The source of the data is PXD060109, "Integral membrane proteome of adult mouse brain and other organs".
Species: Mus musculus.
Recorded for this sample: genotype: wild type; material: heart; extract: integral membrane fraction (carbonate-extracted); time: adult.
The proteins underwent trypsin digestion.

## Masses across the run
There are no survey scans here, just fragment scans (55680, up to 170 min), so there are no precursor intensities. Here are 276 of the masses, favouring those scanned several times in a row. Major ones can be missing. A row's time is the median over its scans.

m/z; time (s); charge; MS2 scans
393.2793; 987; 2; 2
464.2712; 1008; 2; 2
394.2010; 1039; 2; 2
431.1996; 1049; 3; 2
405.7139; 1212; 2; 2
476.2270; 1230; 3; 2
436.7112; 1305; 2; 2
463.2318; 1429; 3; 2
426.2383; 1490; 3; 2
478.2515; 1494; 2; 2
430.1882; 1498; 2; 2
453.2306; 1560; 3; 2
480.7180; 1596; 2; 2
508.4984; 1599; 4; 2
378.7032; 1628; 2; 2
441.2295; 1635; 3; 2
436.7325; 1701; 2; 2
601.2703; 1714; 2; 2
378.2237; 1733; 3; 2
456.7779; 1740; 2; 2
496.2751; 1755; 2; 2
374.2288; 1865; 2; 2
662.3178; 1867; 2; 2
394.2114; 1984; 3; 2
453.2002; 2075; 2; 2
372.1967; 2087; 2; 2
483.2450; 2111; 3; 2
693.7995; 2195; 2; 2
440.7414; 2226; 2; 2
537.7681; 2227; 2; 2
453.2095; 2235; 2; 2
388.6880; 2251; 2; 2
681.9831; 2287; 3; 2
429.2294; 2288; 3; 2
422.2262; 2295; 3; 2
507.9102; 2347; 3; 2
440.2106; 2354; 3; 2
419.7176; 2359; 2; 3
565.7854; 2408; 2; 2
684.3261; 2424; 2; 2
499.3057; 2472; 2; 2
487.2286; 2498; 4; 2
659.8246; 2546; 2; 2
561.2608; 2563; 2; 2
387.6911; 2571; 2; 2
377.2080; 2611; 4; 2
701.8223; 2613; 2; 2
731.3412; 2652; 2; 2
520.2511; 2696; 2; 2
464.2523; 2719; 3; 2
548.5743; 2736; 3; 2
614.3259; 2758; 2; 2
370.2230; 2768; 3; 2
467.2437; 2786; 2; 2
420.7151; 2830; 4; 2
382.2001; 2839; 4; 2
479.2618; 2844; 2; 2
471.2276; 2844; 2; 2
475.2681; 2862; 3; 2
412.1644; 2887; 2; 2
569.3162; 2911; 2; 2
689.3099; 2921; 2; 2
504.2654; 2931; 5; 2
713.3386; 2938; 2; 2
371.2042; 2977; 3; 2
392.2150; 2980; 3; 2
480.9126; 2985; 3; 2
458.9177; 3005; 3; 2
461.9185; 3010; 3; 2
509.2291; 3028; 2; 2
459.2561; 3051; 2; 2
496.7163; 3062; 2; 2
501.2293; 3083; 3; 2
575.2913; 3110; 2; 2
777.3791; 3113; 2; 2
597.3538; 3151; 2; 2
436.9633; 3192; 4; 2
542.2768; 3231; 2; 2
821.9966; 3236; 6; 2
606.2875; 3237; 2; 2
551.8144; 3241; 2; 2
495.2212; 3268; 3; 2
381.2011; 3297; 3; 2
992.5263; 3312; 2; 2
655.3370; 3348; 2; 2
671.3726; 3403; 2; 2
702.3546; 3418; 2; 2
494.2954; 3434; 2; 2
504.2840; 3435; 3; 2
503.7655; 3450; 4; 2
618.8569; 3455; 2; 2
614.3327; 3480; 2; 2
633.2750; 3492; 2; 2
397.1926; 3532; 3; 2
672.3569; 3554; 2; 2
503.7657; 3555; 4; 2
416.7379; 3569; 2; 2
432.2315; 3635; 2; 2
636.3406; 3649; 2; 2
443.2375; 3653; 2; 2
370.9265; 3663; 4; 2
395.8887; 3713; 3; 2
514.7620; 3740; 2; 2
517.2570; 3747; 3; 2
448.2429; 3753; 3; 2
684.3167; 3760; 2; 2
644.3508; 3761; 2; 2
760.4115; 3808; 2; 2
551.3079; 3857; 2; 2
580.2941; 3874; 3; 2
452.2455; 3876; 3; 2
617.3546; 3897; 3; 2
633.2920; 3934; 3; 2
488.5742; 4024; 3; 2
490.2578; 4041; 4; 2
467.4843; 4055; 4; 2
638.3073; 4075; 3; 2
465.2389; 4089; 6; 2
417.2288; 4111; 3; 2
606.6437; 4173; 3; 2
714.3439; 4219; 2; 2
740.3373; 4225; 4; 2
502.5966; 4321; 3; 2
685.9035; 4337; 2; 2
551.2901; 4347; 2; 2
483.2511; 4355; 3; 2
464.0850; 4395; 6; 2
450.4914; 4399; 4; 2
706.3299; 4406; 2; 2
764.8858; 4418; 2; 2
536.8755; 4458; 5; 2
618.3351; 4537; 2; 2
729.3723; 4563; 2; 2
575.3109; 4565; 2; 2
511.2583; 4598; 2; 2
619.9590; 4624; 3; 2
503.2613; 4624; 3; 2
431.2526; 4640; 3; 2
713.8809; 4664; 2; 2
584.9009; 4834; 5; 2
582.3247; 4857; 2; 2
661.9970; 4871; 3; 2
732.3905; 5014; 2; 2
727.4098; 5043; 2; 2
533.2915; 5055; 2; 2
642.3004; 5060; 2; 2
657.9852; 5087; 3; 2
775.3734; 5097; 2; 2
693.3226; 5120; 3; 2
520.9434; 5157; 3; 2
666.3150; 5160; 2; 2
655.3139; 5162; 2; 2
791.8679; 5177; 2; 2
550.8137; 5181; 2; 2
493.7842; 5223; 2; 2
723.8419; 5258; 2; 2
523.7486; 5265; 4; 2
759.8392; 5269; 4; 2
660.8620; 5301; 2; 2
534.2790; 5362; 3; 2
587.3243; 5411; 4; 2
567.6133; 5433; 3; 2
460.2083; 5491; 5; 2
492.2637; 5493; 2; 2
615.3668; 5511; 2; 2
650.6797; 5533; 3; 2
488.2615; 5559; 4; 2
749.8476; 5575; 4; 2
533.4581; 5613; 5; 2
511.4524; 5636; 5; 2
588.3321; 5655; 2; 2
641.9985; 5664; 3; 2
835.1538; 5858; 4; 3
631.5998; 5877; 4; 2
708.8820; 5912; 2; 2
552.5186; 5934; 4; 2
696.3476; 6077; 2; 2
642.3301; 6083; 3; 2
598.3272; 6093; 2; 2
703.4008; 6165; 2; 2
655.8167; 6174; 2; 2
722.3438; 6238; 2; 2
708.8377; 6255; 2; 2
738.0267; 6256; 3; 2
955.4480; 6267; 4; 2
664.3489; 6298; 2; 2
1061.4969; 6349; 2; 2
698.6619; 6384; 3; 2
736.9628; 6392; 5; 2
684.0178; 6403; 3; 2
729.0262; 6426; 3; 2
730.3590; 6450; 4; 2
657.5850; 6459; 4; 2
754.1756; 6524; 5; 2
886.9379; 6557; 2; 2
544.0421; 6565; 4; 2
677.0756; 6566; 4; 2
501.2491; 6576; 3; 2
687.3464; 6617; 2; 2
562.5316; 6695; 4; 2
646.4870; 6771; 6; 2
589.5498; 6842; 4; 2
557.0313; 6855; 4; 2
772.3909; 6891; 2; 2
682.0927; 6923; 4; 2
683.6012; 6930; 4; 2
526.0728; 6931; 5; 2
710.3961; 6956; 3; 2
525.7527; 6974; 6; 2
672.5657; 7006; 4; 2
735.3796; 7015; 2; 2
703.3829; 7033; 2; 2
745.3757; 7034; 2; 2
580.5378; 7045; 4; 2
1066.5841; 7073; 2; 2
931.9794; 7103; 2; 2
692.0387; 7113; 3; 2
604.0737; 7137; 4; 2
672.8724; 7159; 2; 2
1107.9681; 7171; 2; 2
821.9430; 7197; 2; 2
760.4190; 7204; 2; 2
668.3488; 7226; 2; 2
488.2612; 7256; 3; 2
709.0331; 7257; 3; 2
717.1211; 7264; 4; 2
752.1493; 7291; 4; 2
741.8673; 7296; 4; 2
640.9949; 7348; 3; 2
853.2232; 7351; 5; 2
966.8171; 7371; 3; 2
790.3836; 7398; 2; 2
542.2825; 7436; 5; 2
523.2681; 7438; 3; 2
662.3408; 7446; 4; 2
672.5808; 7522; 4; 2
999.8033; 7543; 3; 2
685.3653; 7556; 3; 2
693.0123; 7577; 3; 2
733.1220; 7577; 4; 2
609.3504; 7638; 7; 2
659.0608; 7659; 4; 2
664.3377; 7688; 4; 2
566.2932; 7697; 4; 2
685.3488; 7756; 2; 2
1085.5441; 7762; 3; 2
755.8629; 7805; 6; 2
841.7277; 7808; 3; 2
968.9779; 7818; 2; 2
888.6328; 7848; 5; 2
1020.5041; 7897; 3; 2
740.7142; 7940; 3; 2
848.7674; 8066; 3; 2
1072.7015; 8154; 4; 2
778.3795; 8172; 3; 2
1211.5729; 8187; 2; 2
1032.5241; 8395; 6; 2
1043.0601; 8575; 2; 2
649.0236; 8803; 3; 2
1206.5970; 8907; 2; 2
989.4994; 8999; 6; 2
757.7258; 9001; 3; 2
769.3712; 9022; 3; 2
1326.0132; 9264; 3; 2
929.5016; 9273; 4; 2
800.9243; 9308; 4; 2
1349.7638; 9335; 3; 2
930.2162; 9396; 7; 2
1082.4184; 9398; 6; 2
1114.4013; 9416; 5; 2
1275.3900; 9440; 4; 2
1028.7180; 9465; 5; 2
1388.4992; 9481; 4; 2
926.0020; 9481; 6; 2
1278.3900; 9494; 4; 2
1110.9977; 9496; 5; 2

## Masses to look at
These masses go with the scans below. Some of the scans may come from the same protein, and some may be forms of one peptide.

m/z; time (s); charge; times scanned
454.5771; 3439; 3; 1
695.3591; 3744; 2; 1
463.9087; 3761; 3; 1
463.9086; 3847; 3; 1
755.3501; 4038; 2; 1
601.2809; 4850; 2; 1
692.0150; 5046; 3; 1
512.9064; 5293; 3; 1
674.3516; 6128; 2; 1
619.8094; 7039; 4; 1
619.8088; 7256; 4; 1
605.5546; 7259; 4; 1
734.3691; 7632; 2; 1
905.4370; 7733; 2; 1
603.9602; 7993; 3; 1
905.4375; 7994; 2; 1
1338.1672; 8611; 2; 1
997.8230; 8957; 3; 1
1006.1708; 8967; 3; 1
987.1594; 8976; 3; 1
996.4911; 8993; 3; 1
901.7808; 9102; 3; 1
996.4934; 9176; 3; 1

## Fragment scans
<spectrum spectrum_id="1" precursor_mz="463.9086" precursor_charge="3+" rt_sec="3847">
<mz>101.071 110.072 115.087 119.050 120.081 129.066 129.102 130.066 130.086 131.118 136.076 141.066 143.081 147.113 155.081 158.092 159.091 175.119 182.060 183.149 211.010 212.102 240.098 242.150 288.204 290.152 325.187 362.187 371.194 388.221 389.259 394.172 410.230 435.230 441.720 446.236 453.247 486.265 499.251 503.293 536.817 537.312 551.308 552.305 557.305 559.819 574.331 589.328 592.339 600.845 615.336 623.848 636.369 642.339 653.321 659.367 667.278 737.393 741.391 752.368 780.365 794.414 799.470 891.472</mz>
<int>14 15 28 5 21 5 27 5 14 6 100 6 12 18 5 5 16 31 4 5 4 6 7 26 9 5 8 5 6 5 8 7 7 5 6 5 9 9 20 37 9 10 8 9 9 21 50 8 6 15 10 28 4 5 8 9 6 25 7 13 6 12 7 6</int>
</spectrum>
Peak annotations:
ion	m/z
y1 +R	175.119
y2 +L	288.204
y4 +NT	503.293
y5 +A	574.331
y6 +Y	737.393
y7 +G	794.414
y8 +P	891.472
y8^2	446.236
b2 +IQ	242.150
b3 +T(+27.99)	371.194
b4 +Q	499.251
b6 +PG	653.321
y1-NH3	158.092
y4-NH3	486.265
y5-NH3	557.305
PG internal	155.081
imm. Q	101.071
imm. Y	136.076
Best candidate: IQT(+27.99)QPGYANTLR
Estimated confidence: likely
Also possible: (+27.99)-IQTQPGYANTLR (long shot)
Localization is not certain.
Protein: Solute carrier family 25 member 3 (Slc25a3, Q8VEM8)

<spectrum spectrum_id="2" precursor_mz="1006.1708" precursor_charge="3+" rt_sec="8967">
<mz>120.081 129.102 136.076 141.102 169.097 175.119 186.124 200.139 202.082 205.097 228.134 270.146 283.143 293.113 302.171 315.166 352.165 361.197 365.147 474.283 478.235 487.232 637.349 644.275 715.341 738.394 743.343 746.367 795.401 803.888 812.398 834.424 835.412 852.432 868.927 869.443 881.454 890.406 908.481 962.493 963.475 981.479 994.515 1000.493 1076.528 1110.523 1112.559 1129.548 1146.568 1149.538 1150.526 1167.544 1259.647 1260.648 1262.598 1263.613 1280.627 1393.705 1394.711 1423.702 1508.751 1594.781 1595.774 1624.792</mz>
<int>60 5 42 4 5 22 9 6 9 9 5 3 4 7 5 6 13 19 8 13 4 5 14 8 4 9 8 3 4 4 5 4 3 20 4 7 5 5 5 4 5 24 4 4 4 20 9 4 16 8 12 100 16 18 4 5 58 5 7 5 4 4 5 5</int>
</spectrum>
Peak annotations:
ion	m/z
y1 +R	175.119
y2 +W	361.197
y3 +L	474.283
y4 +Y	637.349
y5 +T	738.394
y6 +N	852.432
y7 +E	981.479
y8 +E	1110.523
y9 +G	1167.544
y10 +L	1280.627
y11 +I	1393.705
y13 +SN	1594.781
b2 +FG	205.097
b3 +F	352.165
b5 +YE	644.275
b6 +V	743.343
b7 +F	890.406
b9 +K(+57.02)A	1146.568
b10 +L	1259.647
b13^2 +YSN	812.398
y6-H2O	834.424
y6-NH3	835.412
y7-H2O	963.475
y9-H2O	1149.538
y9-NH3	1150.526
y16-H2O^2	962.493
b12-H2O^2	746.367
b13-NH3^2	803.888
a6	715.341
prec-NH3^3	1000.493
prec^2	1508.751
NI-CO internal	200.139
SN internal	202.082
NI internal	228.134
YE internal	293.113
SNI internal	315.166
YSN internal	365.147
imm. F	120.081
imm. Y	136.076
b10 iso1	1260.648
y11 iso1	1394.711
y13 iso1	1595.774
Best candidate: FGFYEVFK(+57.02)ALYSNILGEENTYLWR
Estimated confidence: likely
Protein: Solute carrier family 25 member 3 (Slc25a3, Q8VEM8), if the peptide is right

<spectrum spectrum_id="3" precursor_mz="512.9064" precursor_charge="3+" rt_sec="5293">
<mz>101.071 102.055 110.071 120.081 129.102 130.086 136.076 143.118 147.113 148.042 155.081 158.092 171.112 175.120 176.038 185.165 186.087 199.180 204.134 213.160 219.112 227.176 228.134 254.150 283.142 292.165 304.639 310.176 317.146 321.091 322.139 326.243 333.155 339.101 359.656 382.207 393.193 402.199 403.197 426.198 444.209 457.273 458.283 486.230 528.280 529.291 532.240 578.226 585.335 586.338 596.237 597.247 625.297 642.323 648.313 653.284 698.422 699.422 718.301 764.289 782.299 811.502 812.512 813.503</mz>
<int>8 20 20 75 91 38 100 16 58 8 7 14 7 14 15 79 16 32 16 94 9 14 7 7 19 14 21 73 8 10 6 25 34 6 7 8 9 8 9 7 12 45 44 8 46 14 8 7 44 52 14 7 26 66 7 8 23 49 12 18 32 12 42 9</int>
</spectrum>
Peak annotations:
ion	m/z
y1 +K	147.113
y2 +Y	310.176
y4 +AF	528.280
y5 +N	642.323
b1 +(+27.99)-M(+15.99)	176.038
b2 +Y	339.101
b4 +KE	596.237
b6 +EG	782.299
y1-H2O	129.102
y1-NH3	130.086
y2-H2O	292.165
y5-NH3	625.297
b2-H2O	321.091
b3-CH4SO	403.197
b4-CH4SO	532.240
b4-H2O	578.226
b6-CH4SO	718.301
b6-H2O	764.289
a1	148.042
NAF internal	333.155
KEEG internal	444.209
imm. E	102.055
imm. F	120.081
imm. Y	136.076
Best candidate: (+27.99)-M(+15.99)YKEEGLNAFYK
Estimated confidence: very likely
Protein: Solute carrier family 25 member 3 (Slc25a3, Q8VEM8)

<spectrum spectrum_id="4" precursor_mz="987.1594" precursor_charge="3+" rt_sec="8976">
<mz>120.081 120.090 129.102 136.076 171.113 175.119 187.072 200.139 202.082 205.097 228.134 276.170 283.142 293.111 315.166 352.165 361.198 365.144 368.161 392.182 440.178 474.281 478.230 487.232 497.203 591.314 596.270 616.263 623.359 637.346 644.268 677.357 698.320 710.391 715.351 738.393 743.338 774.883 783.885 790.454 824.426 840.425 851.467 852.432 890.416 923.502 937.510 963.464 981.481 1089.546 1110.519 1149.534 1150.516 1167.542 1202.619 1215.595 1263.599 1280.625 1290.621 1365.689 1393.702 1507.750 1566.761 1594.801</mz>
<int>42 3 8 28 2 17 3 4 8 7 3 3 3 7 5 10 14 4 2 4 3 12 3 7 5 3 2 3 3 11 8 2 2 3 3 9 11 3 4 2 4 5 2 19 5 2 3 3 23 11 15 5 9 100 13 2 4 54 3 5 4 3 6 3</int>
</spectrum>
Peak annotations:
ion	m/z
y1 +R	175.119
y2 +W	361.198
y3 +L	474.281
y4 +Y	637.346
y5 +T	738.393
y6 +N	852.432
y7 +E	981.481
y8 +E	1110.519
y9 +G	1167.542
y10 +L	1280.625
y11 +I	1393.702
y12 +N	1507.750
y13 +S	1594.801
b2 +FG	205.097
b3 +F	352.165
b5 +YE	644.268
b6 +V	743.338
b7 +F	890.416
b9 +KA	1089.546
b10 +L	1202.619
b11 +Y	1365.689
b13 +SN	1566.761
b13^2	783.885
b14^2 +I	840.425
y7-H2O	963.464
y9-H2O	1149.534
y9-NH3	1150.516
y10-NH3	1263.599
b13-H2O^2	774.883
LG internal	171.113
GE internal	187.072
KA internal	200.139
SN internal	202.082
NI internal	228.134
FK internal	276.170
YE internal	293.111
SNI internal	315.166
YSN internal	365.144
GFY internal	368.161
YEV internal	392.182
FYE internal	440.178
LYSN internal	478.230
GFYE internal	497.203
imm. F	120.081
imm. Y	136.076
Best candidate: FGFYEVFKALYSNILGEENTYLWR
Estimated confidence: near certain
Protein: Solute carrier family 25 member 3 (Slc25a3, Q8VEM8)

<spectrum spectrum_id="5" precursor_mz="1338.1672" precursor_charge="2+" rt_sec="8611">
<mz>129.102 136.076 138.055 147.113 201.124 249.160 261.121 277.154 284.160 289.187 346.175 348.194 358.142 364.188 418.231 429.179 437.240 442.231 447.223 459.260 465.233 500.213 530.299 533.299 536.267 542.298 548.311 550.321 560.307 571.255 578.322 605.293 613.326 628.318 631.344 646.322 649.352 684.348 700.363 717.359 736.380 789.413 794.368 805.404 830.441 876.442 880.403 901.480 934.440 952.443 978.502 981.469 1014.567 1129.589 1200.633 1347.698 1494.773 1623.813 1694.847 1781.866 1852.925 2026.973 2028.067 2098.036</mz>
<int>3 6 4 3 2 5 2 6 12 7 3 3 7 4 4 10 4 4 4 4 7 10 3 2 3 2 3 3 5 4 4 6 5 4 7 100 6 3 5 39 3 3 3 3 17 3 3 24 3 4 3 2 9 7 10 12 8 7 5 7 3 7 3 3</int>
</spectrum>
Peak annotations:
ion	m/z
y1 +K	147.113
y3 +AA	289.187
y4 +E	418.231
y6 +PM	646.322
y7 +A	717.359
y8 +L	830.441
y9 +A	901.480
y10 +I	1014.567
y11 +D	1129.589
y12 +A	1200.633
y13 +F	1347.698
y14 +F	1494.773
y15 +E	1623.813
y16 +A	1694.847
y17 +S	1781.866
y18 +A	1852.925
y20 +SS	2026.973
y21 +A	2098.036
b4	465.233
b5 +L	578.322
b6 +A	649.352
b7 +S	736.380
y1-H2O	129.102
y2-NH3	201.124
y6-H2O	628.318
b3-H2O	284.160
b4-H2O	447.223
b5-H2O	560.307
b6-H2O	631.344
b8-H2O	805.404
b9-H2O	876.442
a4	437.240
a5	550.321
LY-CO internal	249.160
LY internal	277.154
SLY-H2O internal	346.175
YLA internal	348.194
PME internal	358.142
SLY internal	364.188
APME internal	429.179
imm. Y	136.076
Best candidate: TSLYLASSASAEFFADIALAPMEAAK
Estimated confidence: near certain
Protein: Solute carrier family 25 member 3 (Slc25a3, Q8VEM8)

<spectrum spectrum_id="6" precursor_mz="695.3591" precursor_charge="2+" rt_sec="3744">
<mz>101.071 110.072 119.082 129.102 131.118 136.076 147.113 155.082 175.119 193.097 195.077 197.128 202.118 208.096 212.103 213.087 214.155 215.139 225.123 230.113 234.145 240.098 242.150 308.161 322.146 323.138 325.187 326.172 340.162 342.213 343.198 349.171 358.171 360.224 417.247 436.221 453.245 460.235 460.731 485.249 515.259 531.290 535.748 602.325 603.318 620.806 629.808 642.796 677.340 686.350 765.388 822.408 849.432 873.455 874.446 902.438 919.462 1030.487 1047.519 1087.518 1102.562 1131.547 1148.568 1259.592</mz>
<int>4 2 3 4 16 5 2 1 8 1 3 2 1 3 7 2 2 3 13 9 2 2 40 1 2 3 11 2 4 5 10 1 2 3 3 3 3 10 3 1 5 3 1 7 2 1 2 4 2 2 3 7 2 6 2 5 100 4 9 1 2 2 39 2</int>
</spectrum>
Peak annotations:
ion	m/z
y1 +R	175.119
y3 +T(+27.99)L	417.247
y4 +N	531.290
y5 +A	602.325
y6 +Y	765.388
y7 +G	822.408
y8 +P	919.462
y8^2	460.235
y9 +Q	1047.519
y10 +T	1148.568
b2 +IQ	242.150
b3 +T	343.198
y8-NH3	902.438
y9-NH3	1030.487
y9-H2O^2	515.259
y10-NH3	1131.547
y11-NH3	1259.592
y11-H2O^2	629.808
b2-NH3	225.123
b3-H2O	325.187
b3-NH3	326.172
b4-H2O	453.245
a2	214.155
prec-H2O^2	686.350
PG internal	155.082
QT-CO internal	202.118
QT-H2O internal	212.103
QT internal	230.113
QTQ-H2O internal	340.162
QTQ internal	358.171
imm. Q	101.071
imm. Y	136.076
Best candidate: IQTQPGYANT(+27.99)LR
Estimated confidence: very likely
Protein: Solute carrier family 25 member 3 (Slc25a3, Q8VEM8)

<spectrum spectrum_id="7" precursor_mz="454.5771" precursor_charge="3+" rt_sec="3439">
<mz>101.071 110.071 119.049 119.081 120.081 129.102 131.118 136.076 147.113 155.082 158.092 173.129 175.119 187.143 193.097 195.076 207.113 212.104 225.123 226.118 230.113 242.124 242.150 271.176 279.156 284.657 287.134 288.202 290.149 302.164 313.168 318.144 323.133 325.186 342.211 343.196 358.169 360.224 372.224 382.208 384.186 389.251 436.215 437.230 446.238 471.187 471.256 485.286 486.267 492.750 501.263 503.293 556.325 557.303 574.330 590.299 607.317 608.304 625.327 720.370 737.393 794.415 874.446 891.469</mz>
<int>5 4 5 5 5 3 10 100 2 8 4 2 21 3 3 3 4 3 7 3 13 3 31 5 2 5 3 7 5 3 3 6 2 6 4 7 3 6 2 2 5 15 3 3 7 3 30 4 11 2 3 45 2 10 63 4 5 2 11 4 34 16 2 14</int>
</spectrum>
Compared with scan 6, this peptide measures about 27.99 Da lighter. Shared peaks include that scan's b2, b3 and y1. Shifted by that mass: scan 6's y3 to 389.251, y4 to 503.293, y5 to 574.330, y6 to 737.393, y7 to 794.415.
Peak annotations:
ion	m/z
y1 +R	175.119
y2 +L	288.202
y3 +T	389.251
y4 +N	503.293
y5 +A	574.330
y6 +Y	737.393
y7 +G	794.415
y8 +P	891.469
y8^2	446.238
b2 +IQ	242.150
b3 +T	343.196
b4 +Q	471.256
b6 +PG	625.327
y1-NH3	158.092
y2-NH3	271.176
y3-NH3	372.224
y4-H2O	485.286
y4-NH3	486.267
y5-H2O	556.325
y5-NH3	557.303
y5-NH3^2	279.156
y6-NH3	720.370
y8-NH3	874.446
y8-H2O^2	437.230
y9-H2O^2	501.263
b2-NH3	225.123
b3-H2O	325.186
b6-H2O	607.317
b6-NH3	608.304
PG internal	155.082
QT-H2O internal	212.104
QP internal	226.118
QT internal	230.113
ANT internal	287.134
PGY internal	318.144
QTQ internal	358.169
TQPG internal	384.186
imm. Q	101.071
imm. Y	136.076
Best candidate: IQTQPGYANTLR
Estimated confidence: near certain
Protein: Solute carrier family 25 member 3 (Slc25a3, Q8VEM8)

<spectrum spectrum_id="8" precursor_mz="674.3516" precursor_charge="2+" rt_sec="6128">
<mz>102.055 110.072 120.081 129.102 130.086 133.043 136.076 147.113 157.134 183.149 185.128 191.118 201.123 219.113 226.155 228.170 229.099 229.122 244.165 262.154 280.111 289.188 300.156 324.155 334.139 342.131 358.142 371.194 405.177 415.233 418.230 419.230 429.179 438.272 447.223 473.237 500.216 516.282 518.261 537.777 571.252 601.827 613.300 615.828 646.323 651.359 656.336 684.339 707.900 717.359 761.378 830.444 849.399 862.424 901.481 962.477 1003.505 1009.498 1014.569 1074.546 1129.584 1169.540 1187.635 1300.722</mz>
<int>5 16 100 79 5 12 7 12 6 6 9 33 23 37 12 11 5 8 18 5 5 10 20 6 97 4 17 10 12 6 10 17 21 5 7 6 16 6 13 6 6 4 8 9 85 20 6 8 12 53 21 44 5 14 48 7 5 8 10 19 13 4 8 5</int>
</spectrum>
Against scan 5, this peptide measures about 1327.63 Da lighter. The peaks in common include that scan's y3, y4, y6, y7, y8, y9, y10 and y11.
Peak annotations:
ion	m/z
y1 +K	147.113
y3 +AA	289.188
y4 +E	418.230
y6 +PM	646.323
y7 +A	717.359
y8 +L	830.444
y9 +A	901.481
y10 +I	1014.569
y11 +D	1129.584
b2 +FA	219.113
b3 +D	334.139
b4 +I	447.223
b5 +A	518.261
y1-H2O	129.102
y1-NH3	130.086
y2-NH3	201.123
a2	191.118
a4	419.230
IA-CO internal	157.134
IA internal	185.128
PM internal	229.099
ADI internal	300.156
PME internal	358.142
ADIA internal	371.194
APME internal	429.179
PMEAA internal	500.216
imm. E	102.055
imm. F	120.081
Best candidate: FADIALAPMEAAK
Estimated confidence: near certain
Protein: Solute carrier family 25 member 3 (Slc25a3, Q8VEM8)

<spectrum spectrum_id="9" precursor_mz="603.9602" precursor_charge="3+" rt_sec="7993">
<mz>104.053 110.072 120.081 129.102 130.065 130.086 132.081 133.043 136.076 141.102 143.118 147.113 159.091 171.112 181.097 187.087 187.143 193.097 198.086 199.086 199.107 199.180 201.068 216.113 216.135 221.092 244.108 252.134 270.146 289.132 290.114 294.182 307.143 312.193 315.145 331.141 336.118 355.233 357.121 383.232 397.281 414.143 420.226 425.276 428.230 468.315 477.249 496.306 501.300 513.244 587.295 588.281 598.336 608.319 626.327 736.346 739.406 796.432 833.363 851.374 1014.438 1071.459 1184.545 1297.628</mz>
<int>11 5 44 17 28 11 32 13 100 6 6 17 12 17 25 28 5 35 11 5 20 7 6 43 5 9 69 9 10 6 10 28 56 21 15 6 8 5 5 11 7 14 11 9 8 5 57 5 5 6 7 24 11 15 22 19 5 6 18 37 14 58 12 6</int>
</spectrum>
Peak annotations:
ion	m/z
y1 +K	147.113
y2 +C(+57.02)	307.143
y3 +L	420.226
y4 +G	477.249
y6 +MQ	736.346
y7 +S(+27.99)	851.374
y8 +Y	1014.438
y9 +G	1071.459
y10 +I	1184.545
y11 +L	1297.628
b2 +GW	244.108
b3 +A	315.145
b5 +PT	513.244
b6 +L	626.327
b7 +I	739.406
b8 +G	796.432
y1-H2O	129.102
y1-NH3	130.086
y2-H2O	289.132
y2-NH3	290.114
y5-NH3	588.281
y7-H2O	833.363
b6-H2O	608.319
a2	216.113
a6	598.336
IG-CO internal	143.118
IG internal	171.112
PT-H2O internal	181.097
GY-CO internal	193.097
PT internal	199.107
GY internal	221.092
APT-H2O internal	252.134
APT internal	270.146
PTL-H2O internal	294.182
PTL internal	312.193
GLC(+57.02) internal	331.141
GYS(+27.99) internal	336.118
PTLI internal	425.276
imm. M	104.053
imm. C(cam)	133.043
imm. Y	136.076
imm. W	159.091
Best candidate: GWAPTLIGYS(+27.99)MQGLC(+57.02)K
Estimated confidence: very likely
Protein: Solute carrier family 25 member 3 (Slc25a3, Q8VEM8)

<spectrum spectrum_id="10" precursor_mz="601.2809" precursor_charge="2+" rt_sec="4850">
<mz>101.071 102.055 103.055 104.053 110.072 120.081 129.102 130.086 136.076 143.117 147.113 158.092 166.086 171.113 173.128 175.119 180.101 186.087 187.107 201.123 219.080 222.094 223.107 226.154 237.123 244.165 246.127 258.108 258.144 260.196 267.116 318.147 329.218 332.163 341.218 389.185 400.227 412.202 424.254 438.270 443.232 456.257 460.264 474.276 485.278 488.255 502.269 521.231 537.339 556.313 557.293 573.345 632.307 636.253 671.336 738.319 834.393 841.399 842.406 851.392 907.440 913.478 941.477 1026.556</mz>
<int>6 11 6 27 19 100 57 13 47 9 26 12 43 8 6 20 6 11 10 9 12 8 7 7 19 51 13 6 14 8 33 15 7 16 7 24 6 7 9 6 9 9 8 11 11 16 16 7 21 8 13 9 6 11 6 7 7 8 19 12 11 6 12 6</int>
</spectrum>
Peak annotations:
ion	m/z
y1 +F	166.086
y2 +A	237.123
y8	907.440
b6	738.319
b7 +L	851.392
y6-H2O	632.307
a2	267.116
imm. E	102.055
imm. M	104.053
imm. F	120.081
imm. Y	136.076
Best candidate: MYKEEGLNAF
Estimated confidence: likely
Protein: Solute carrier family 25 member 3 (Slc25a3, Q8VEM8), if the peptide is right

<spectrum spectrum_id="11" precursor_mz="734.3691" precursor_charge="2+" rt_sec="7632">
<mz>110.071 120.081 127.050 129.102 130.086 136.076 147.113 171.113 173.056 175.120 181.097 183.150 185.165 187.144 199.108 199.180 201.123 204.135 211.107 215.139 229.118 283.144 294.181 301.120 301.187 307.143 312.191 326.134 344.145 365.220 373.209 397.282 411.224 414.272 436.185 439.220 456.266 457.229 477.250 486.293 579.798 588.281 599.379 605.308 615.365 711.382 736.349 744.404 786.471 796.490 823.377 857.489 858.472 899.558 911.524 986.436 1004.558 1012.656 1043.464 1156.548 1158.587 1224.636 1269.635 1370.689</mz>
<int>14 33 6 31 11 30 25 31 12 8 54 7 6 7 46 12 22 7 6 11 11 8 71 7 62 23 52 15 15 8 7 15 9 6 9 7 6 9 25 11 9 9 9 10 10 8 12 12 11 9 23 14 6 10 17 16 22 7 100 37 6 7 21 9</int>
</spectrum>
Relative to scan 9, this peptide measures about 342.14 Da lighter. The peaks in common include scan 9's y1, y2, y4 and y6.
Peak annotations:
ion	m/z
y1 +K	147.113
y2 +C(+57.02)	307.143
y4 +GL	477.250
y5 +Q	605.308
y6 +M	736.349
y7 +S	823.377
y8 +Y	986.436
y9 +G	1043.464
y10 +I	1156.548
y11 +L	1269.635
y12 +T	1370.689
b2 +PT	199.108
b3 +L	312.191
y1-H2O	129.102
y1-NH3	130.086
y5-NH3	588.281
b2-H2O	181.097
b3-H2O	294.181
a2	171.113
TL-CO internal	187.144
TL internal	215.139
imm. Y	136.076
Best candidate: PTLIGYSMQGLC(+57.02)K
Estimated confidence: near certain
Protein: Solute carrier family 25 member 3 (Slc25a3, Q8VEM8)

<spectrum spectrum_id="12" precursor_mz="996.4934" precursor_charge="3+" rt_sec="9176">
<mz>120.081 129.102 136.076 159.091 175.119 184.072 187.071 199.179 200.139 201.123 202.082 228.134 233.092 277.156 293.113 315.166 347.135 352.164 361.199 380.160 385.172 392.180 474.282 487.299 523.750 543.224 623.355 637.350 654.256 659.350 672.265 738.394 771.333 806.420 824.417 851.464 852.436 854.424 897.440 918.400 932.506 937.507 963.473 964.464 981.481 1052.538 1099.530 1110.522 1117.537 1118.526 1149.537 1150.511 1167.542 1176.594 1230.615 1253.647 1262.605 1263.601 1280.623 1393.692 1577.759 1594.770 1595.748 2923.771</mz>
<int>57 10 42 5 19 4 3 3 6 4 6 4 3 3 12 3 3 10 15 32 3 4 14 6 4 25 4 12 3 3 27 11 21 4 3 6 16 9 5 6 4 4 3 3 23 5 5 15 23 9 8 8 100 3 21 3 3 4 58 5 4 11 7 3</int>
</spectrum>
Against scan 4, the neutral mass is about 28.00 Da heavier. Recurring here: scan 4's y3, y4, y5, y6, y7, y8, y9 and y10. Moved by the same mass: that scan's b2 to 233.092, b3 to 380.160, b5 to 672.265, b6 to 771.333, b7 to 918.400.
Peak annotations:
ion	m/z
y1 +R	175.119
y2 +W	361.199
y3 +L	474.282
y4 +Y	637.350
y5 +T	738.394
y6 +N	852.436
y7 +E	981.481
y8 +E	1110.522
y9 +G	1167.542
y10 +L	1280.623
b2 +(+27.99)-FG	233.092
b3 +F	380.160
b4 +Y	543.224
b5 +E	672.265
b6 +V	771.333
b7 +F	918.400
b8^2 +K	523.750
b9 +A	1117.537
b10 +L	1230.615
b11 +Y	1393.692
b13 +SN	1594.770
b14^2 +I	854.424
y7-H2O	963.473
y9-H2O	1149.537
y9-NH3	1150.511
y10-H2O	1262.605
y10-NH3	1263.601
b5-H2O	654.256
b9-H2O	1099.530
a3	352.164
SN-H2O internal	184.072
GE internal	187.071
KA internal	200.139
SN internal	202.082
NI internal	228.134
LY internal	277.156
YE internal	293.113
SNI internal	315.166
YEV internal	392.180
imm. F	120.081
imm. Y	136.076
imm. W	159.091
Best candidate: (+27.99)-FGFYEVFKALYSNILGEENTYLWR
Estimated confidence: very likely
Protein: Solute carrier family 25 member 3 (Slc25a3, Q8VEM8)

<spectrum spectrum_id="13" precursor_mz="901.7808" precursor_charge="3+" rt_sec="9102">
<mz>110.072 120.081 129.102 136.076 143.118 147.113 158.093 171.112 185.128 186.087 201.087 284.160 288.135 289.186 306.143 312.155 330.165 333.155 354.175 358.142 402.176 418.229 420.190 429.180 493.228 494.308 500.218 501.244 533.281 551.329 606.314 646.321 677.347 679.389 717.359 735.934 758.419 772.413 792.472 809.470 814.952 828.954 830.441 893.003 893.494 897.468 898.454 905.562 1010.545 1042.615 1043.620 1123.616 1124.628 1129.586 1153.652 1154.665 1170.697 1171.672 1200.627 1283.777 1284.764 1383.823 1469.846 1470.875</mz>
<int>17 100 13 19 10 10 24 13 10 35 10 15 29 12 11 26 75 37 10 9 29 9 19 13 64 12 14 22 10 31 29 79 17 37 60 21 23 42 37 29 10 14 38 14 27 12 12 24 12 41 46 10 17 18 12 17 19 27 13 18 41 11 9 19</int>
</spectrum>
Peak annotations:
ion	m/z
y1 +K	147.113
y3 +AA	289.186
y4 +E	418.229
y6 +PM	646.321
y7 +A	717.359
y8 +L	830.441
y11 +DIA	1129.586
y12 +A	1200.627
b3 +(+27.99)-TSL	330.165
b4 +Y	493.228
b5 +L	606.314
b6 +A	677.347
y1-H2O	129.102
b3-H2O	312.155
PME internal	358.142
APME internal	429.180
PMEAA internal	500.218
imm. F	120.081
imm. Y	136.076
Best candidate: (+27.99)-TSLYLASSASAEFFADIALAPMEAAK
Estimated confidence: long shot
Protein: Solute carrier family 25 member 3 (Slc25a3, Q8VEM8), if the peptide is right

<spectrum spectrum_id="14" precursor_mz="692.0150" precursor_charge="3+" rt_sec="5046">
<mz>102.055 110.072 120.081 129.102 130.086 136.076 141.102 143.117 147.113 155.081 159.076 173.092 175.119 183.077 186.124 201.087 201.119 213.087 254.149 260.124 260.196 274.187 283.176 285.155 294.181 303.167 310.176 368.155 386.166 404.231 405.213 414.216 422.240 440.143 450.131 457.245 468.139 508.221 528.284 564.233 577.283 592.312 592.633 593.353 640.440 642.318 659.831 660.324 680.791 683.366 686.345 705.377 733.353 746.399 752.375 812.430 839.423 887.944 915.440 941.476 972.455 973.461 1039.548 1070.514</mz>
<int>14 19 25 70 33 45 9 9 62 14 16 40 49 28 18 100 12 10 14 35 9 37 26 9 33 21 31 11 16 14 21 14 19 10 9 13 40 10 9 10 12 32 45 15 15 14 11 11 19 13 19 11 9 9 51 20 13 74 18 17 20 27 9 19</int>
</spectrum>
Peak annotations:
ion	m/z
y1 +K	147.113
y2 +Y	310.176
y3 +F	457.245
y4 +A	528.284
y5 +N	642.318
y7 +GL	812.430
y8 +E	941.476
y9 +E	1070.514
y13^2	839.423
y14^2 +P	887.944
b2 +EA	201.087
b11^2	660.324
y1-H2O	129.102
y1-NH3	130.086
b2-H2O	183.077
b5-H2O^2	254.149
a1	102.055
a2	173.092
prec-NH3^3	686.345
GLN internal	285.155
PKMYK(+57.02) internal	705.377
imm. F	120.081
imm. Y	136.076
Best candidate: EAVPKMYK(+57.02)EEGLNAFYK
Estimated confidence: long shot
Also possible: EAVPK(+57.02)MYKEEGLNAFYK (long shot)
Localization is not certain.
Protein: Solute carrier family 25 member 3 (Slc25a3, Q8VEM8), if the peptide is right

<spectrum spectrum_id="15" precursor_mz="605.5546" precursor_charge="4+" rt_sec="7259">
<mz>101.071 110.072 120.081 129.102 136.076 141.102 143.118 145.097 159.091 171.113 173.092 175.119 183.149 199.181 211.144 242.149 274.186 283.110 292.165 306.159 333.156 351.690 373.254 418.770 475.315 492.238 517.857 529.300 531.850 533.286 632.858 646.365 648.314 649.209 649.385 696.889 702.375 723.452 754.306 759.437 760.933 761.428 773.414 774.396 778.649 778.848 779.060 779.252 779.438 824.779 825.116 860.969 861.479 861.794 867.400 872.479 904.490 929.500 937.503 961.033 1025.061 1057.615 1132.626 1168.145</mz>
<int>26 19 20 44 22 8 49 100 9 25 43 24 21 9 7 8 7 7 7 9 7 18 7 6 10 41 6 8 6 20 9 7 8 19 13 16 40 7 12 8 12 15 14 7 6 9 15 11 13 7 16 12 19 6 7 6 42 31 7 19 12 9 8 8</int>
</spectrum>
Peak annotations:
ion	m/z
y1 +R	175.119
y2 +M	306.159
y3 +W	492.238
y5 +PL	702.375
y5^2	351.690
y6 +A	773.414
y7 +V	872.479
y8 +G	929.500
y9^2 +K	529.300
b6	754.306
b7 +L	867.400
a2	283.110
NAF internal	333.156
imm. F	120.081
imm. Y	136.076
imm. W	159.091
Best candidate: M(+15.99)YKEEGLNAFYKGVAPLWMR
Estimated confidence: near certain
Protein: Solute carrier family 25 member 3 (Slc25a3, Q8VEM8)

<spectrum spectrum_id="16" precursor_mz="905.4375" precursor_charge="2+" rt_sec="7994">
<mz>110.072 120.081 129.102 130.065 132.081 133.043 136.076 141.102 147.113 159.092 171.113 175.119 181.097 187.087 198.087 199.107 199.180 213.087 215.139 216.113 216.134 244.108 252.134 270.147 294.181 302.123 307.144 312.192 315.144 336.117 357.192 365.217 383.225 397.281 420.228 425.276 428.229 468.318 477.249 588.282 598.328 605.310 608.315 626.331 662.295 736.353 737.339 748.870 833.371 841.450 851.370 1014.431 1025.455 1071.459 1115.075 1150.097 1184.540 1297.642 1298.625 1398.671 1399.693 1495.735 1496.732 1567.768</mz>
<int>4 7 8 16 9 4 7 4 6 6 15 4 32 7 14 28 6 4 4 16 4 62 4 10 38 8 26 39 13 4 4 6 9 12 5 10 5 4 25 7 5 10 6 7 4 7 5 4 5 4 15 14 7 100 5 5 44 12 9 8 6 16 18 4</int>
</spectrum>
Same neutral mass as scan 9, in a different charge state and at about the same time. Recurring here: that scan's y3, y4, y6, y7, y8, y9, y10 and y11.
Peak annotations:
ion	m/z
y1 +K	147.113
y2 +C(+57.02)	307.144
y3 +L	420.228
y4 +G	477.249
y5 +Q	605.310
y6 +M	736.353
y7 +S(+27.99)	851.370
y8 +Y	1014.431
y9 +G	1071.459
y10 +I	1184.540
y11 +L	1297.642
y12 +T	1398.671
y13 +P	1495.735
b2 +GW	244.108
b3 +A	315.144
b6 +PTL	626.331
y1-H2O	129.102
y5-NH3	588.282
y7-H2O	833.371
b6-H2O	608.315
a2	216.113
IG internal	171.113
PT-H2O internal	181.097
PT internal	199.107
TL internal	215.139
APT-H2O internal	252.134
APT internal	270.147
PTL-H2O internal	294.181
PTL internal	312.192
GYS(+27.99) internal	336.117
PTLI internal	425.276
imm. C(cam)	133.043
imm. Y	136.076
imm. W	159.092
y13 iso1	1496.732
Best candidate: GWAPTLIGYS(+27.99)MQGLC(+57.02)K
Estimated confidence: very likely
Protein: Solute carrier family 25 member 3 (Slc25a3, Q8VEM8)

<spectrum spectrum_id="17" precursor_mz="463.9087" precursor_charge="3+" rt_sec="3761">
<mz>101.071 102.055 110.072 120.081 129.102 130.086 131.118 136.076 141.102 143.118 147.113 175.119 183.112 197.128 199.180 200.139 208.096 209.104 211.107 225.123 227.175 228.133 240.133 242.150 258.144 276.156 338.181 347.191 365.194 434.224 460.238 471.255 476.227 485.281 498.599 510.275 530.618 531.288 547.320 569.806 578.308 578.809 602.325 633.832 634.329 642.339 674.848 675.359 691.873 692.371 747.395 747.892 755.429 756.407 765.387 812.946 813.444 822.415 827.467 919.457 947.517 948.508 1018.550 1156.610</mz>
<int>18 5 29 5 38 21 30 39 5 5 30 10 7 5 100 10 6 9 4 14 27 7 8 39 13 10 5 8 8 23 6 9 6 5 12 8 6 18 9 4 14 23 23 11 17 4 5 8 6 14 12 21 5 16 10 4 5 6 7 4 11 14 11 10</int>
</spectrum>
The same neutral mass as scan 6, at another charge and at about the same time. Shared peaks include that scan's b2, y1, y4, y5, y6, y7, y8 and y8^2.
Peak annotations:
ion	m/z
y1 +R	175.119
y4 +NT(+27.99)L	531.288
y5 +A	602.325
y6 +Y	765.387
y7 +G	822.415
y8 +P	919.457
y8^2	460.238
b2 +IQ	242.150
b4 +TQ	471.255
b2-NH3	225.123
imm. Q	101.071
imm. Y	136.076
Best candidate: IQTQPGYANT(+27.99)LR
Estimated confidence: very likely
Protein: Solute carrier family 25 member 3 (Slc25a3, Q8VEM8)

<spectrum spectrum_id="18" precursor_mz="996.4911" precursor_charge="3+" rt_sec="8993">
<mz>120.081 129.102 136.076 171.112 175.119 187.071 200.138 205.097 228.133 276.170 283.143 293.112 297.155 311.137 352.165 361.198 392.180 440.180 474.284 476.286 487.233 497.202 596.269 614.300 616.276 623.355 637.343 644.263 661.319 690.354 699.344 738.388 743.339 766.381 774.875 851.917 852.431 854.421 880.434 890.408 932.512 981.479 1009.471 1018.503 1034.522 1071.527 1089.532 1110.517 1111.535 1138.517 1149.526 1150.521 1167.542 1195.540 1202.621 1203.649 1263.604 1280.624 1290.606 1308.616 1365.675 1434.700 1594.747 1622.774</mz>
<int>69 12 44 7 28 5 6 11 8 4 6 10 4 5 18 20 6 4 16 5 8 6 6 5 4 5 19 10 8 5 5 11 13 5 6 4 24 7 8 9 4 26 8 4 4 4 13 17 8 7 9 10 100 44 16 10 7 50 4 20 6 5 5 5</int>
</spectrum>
The same precursor as scan 12, but 3 min earlier. A modification may sit on another residue here, which would move the fragments between the two sites. Shared peaks include that scan's y3, y4, y5, y6, y7, y8, y9 and y10.
Peak annotations:
ion	m/z
y1 +R	175.119
y2 +W	361.198
y3 +L	474.284
y4 +Y	637.343
y5 +T	738.388
y6 +N	852.431
y7 +E	981.479
y8 +E	1110.517
y9 +G	1167.542
y10 +L	1280.624
y13 +S(+27.99)NI	1622.774
b2 +FG	205.097
b3 +F	352.165
b5 +YE	644.263
b6 +V	743.339
b7 +F	890.408
b8 +K	1018.503
b9 +A	1089.532
b10 +L	1202.621
b11 +Y	1365.675
b13 +S(+27.99)N	1594.747
b14^2 +I	854.421
y9-H2O	1149.526
y9-NH3	1150.521
y10-NH3	1263.604
b9-H2O	1071.527
a5	616.276
LG internal	171.112
GE internal	187.071
KA internal	200.138
NI internal	228.133
FK internal	276.170
FY-CO internal	283.143
YE internal	293.112
FY internal	311.137
YEV internal	392.180
FYE internal	440.180
KALY internal	476.286
GFYE internal	497.202
imm. F	120.081
imm. Y	136.076
Best candidate: FGFYEVFKALYS(+27.99)NILGEENTYLWR
Estimated confidence: very likely
Protein: Solute carrier family 25 member 3 (Slc25a3, Q8VEM8)

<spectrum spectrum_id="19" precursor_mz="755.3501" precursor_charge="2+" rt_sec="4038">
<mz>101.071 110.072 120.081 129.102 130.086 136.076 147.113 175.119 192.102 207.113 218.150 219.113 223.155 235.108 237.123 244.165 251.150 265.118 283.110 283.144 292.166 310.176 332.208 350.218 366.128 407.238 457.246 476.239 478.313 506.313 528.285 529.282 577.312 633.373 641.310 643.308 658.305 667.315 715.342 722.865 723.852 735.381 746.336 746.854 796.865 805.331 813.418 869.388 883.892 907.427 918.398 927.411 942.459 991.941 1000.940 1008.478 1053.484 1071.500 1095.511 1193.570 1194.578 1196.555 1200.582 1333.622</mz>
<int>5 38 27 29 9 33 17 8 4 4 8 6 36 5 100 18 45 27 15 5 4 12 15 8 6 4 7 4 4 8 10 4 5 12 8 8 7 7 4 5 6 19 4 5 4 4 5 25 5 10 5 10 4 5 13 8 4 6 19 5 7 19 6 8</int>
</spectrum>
Against scan 3, this peptide measures about 27.01 Da lighter. The peaks in common include scan 3's y1, y2 and y4.
Peak annotations:
ion	m/z
y1 +K	147.113
y2 +Y	310.176
y3 +F	457.246
y4 +A	528.285
y5 +N(+0.98)	643.308
y7 +GL	813.418
y8 +E	942.459
y9 +E	1071.500
y1-H2O	129.102
y1-NH3	130.086
y2-H2O	292.166
y9-H2O	1053.484
a2	283.110
imm. F	120.081
imm. Y	136.076
Best candidate: M(+15.99)YKEEGLN(+0.98)AFYK
Estimated confidence: near certain
Protein: Solute carrier family 25 member 3 (Slc25a3, Q8VEM8)

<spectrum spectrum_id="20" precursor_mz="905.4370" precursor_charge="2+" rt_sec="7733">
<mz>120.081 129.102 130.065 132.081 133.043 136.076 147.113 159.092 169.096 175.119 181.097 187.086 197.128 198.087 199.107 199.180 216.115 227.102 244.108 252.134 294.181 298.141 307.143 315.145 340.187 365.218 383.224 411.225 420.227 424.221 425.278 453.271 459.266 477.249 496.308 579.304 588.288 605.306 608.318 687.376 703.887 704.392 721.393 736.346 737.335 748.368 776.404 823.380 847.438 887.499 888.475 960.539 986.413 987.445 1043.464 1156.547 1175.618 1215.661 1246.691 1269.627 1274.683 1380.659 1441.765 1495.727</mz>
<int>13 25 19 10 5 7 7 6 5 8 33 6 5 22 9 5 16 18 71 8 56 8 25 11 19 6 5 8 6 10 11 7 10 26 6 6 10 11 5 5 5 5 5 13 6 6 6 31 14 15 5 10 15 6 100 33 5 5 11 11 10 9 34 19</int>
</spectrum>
Same neutral mass as scan 9, at another charge, but 4 min earlier. A modification may sit on another residue here, which would move the fragments between the two sites. Recurring here: that scan's b2, b3, y1, y2, y3, y4 and y6.
Peak annotations:
ion	m/z
y1 +K	147.113
y2 +C(+57.02)	307.143
y3 +L	420.227
y4 +G	477.249
y5 +Q	605.306
y6 +M	736.346
y7 +S	823.380
y9 +GY	1043.464
y10 +I	1156.547
y11 +L	1269.627
y13 +PT(+27.99)	1495.727
y13^2	748.368
b2 +GW	244.108
b3 +A	315.145
y1-H2O	129.102
y12-H2O	1380.659
a2	216.115
AP internal	169.096
PT(+27.99)-CO internal	199.107
PT(+27.99) internal	227.102
APT(+27.99) internal	298.141
PT(+27.99)L internal	340.187
APT(+27.99)L internal	411.225
PT(+27.99)LI internal	453.271
imm. C(cam)	133.043
imm. Y	136.076
imm. W	159.092
Best candidate: GWAPT(+27.99)LIGYSMQGLC(+57.02)K
Estimated confidence: very likely
Protein: Solute carrier family 25 member 3 (Slc25a3, Q8VEM8)

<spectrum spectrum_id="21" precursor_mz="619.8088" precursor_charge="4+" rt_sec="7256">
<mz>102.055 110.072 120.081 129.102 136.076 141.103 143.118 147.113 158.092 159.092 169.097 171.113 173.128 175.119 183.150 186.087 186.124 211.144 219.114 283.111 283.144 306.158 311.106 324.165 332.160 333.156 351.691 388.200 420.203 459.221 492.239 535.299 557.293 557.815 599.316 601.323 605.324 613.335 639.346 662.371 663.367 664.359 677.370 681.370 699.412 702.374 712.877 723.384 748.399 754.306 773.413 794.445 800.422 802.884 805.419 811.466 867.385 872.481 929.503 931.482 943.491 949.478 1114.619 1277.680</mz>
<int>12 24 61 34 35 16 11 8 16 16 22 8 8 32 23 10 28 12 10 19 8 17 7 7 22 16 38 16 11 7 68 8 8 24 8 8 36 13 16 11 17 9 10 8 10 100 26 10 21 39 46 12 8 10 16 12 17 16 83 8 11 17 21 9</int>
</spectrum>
Relative to scan 15, this peptide measures about 57.02 Da heavier. The peaks in common include scan 15's y1, y2, y3, y5, y5^2, y6, y7 and y8. Moved by the same mass, divided by the ion's charge: scan 15's y9^2 to 557.815.
Peak annotations:
ion	m/z
y1 +R	175.119
y2 +M	306.158
y3 +W	492.239
y4 +L	605.324
y5 +P	702.374
y5^2	351.691
y6 +A	773.413
y7 +V	872.481
y8 +G	929.503
y9 +K(+57.02)	1114.619
y9^2	557.815
y10 +Y	1277.680
y10^2	639.346
y11^2 +F	712.877
y12^2 +A	748.399
y13^2 +N	805.419
b2 +M(+15.99)Y	311.106
b6	754.306
b7 +L	867.385
y1-NH3	158.092
a2	283.111
AP-CO internal	141.103
GL-CO internal	143.118
AP internal	169.097
GL internal	171.113
PL-CO internal	183.150
NA internal	186.087
PL internal	211.144
AF internal	219.114
NAF internal	333.156
imm. E	102.055
imm. F	120.081
imm. Y	136.076
imm. W	159.092
Best candidate: M(+15.99)YKEEGLNAFYK(+57.02)GVAPLWMR
Estimated confidence: very likely
Protein: Solute carrier family 25 member 3 (Slc25a3, Q8VEM8)

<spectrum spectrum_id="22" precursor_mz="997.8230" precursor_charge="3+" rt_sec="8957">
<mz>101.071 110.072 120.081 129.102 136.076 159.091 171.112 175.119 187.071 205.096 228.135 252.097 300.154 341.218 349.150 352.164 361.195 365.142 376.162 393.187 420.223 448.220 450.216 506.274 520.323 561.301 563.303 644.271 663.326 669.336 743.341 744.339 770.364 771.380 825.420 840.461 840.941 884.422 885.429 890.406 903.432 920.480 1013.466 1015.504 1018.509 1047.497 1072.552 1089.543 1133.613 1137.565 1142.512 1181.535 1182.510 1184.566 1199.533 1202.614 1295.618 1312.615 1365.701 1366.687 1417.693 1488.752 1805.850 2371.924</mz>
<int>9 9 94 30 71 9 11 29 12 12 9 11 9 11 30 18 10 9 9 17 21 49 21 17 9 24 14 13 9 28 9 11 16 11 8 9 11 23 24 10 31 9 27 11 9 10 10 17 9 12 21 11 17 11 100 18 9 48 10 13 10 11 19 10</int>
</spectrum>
Relative to scan 4, this peptide measures about 31.99 Da heavier. The peaks in common include scan 4's b3, b5, b6, b7, b9, b10, b11 and y1. Moved by the same mass: scan 4's y2 to 393.187, y3 to 506.274, y4 to 669.336, y6 to 884.422, y7 to 1013.466.
Peak annotations:
ion	m/z
y1 +R	175.119
y2 +W(+31.99)	393.187
y3 +L	506.274
y4 +Y	669.336
y6 +NT	884.422
y7 +E	1013.466
y8 +E	1142.512
y9 +G	1199.533
y10 +L	1312.615
y12^2 +NI	770.364
b2 +FG	205.096
b3 +F	352.164
b5 +YE	644.271
b6 +V	743.341
b7 +F	890.406
b8 +K	1018.509
b9 +A	1089.543
b10 +L	1202.614
b11 +Y	1365.701
y2-NH3	376.162
y9-H2O	1181.535
y9-NH3	1182.510
LG internal	171.112
GE internal	187.071
NI internal	228.135
LGE internal	300.154
NIL internal	341.218
YSN internal	365.142
imm. F	120.081
imm. Y	136.076
imm. W	159.091
y6 iso1	885.429
Best candidate: FGFYEVFKALYSNILGEENTYLW(+31.99)R
Estimated confidence: very likely
Protein: Solute carrier family 25 member 3 (Slc25a3, Q8VEM8)

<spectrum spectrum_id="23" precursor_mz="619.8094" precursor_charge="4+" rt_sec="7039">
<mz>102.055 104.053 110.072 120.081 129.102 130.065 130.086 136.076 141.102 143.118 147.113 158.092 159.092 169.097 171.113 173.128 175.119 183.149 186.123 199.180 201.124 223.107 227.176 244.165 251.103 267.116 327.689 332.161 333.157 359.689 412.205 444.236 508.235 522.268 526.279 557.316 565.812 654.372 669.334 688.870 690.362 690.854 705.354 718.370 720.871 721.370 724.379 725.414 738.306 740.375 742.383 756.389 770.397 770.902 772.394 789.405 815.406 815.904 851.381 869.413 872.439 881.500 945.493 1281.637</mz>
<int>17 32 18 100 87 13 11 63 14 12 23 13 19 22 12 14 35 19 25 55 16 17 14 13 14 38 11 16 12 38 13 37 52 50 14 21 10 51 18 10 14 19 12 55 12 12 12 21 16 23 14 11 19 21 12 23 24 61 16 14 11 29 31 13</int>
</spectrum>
Peak annotations:
ion	m/z
y1 +R	175.119
y3 +WM(+15.99)	508.235
y5 +PL	718.370
y5^2	359.689
y6 +A	789.405
y8 +GV	945.493
y9^2 +K(+57.02)	565.812
y11^2 +FY	720.871
y12^2 +A	756.389
b6	738.306
b7 +L	851.381
y1-NH3	158.092
y3-CH4SO	444.236
y4-CH4SO	557.316
y5-CH4SO	654.372
y5-CH4SO^2	327.689
y6-NH3	772.394
y8-CH4SO	881.500
a2	267.116
NAF internal	333.157
imm. E	102.055
imm. M	104.053
imm. F	120.081
imm. Y	136.076
imm. W	159.092
y11^2 iso1	721.370
Best candidate: MYKEEGLNAFYK(+57.02)GVAPLWM(+15.99)R
Estimated confidence: toss-up
Also possible: MYKEEGLNAFYK(+57.02)GVAPLW(+15.99)MR (long shot)
Localization is not certain.
Protein: Solute carrier family 25 member 3 (Slc25a3, Q8VEM8), if the peptide is right

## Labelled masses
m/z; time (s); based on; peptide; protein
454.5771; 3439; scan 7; IQTQPGYANTLR; Slc25a3
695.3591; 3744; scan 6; IQTQPGYANT(+27.99)LR; Slc25a3
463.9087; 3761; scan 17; IQTQPGYANT(+27.99)LR; Slc25a3
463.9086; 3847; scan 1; IQT(+27.99)QPGYANTLR (site uncertain); Slc25a3
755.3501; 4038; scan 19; M(+15.99)YKEEGLN(+0.98)AFYK; Slc25a3
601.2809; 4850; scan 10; MYKEEGLNAF (uncertain); Slc25a3, if the peptide is right
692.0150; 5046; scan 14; EAVPKMYK(+57.02)EEGLNAFYK (only a guess); Slc25a3, if the peptide is right
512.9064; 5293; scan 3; (+27.99)-M(+15.99)YKEEGLNAFYK; Slc25a3
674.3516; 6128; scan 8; FADIALAPMEAAK; Slc25a3
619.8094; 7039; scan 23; MYKEEGLNAFYK(+57.02)GVAPLWM(+15.99)R (only a guess); Slc25a3, if the peptide is right
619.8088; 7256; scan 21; M(+15.99)YKEEGLNAFYK(+57.02)GVAPLWMR; Slc25a3
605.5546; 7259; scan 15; M(+15.99)YKEEGLNAFYKGVAPLWMR; Slc25a3
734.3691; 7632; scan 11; PTLIGYSMQGLC(+57.02)K; Slc25a3
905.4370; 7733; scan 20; GWAPT(+27.99)LIGYSMQGLC(+57.02)K; Slc25a3
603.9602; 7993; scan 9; GWAPTLIGYS(+27.99)MQGLC(+57.02)K; Slc25a3
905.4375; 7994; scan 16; GWAPTLIGYS(+27.99)MQGLC(+57.02)K; Slc25a3
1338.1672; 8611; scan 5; TSLYLASSASAEFFADIALAPMEAAK; Slc25a3
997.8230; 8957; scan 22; FGFYEVFKALYSNILGEENTYLW(+31.99)R; Slc25a3
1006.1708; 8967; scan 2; FGFYEVFK(+57.02)ALYSNILGEENTYLWR (uncertain); Slc25a3, if the peptide is right
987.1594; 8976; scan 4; FGFYEVFKALYSNILGEENTYLWR; Slc25a3
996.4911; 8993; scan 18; FGFYEVFKALYS(+27.99)NILGEENTYLWR; Slc25a3
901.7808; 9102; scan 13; (+27.99)-TSLYLASSASAEFFADIALAPMEAAK (only a guess); Slc25a3, if the peptide is right
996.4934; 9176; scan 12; (+27.99)-FGFYEVFKALYSNILGEENTYLWR; Slc25a3

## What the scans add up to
- Scans 1, 3, 4, 5, 6, 7, 8, 9, 11, 12, 15, 16, 17, 18, 19, 20, 21 and 22: 8 peptides of Solute carrier family 25 member 3 (Slc25a3, Q8VEM8). These scans cover residues 117-182, 185-196 and 202-221 of its 357 residues. Scans 2, 10, 13, 14 and 23 may belong here too.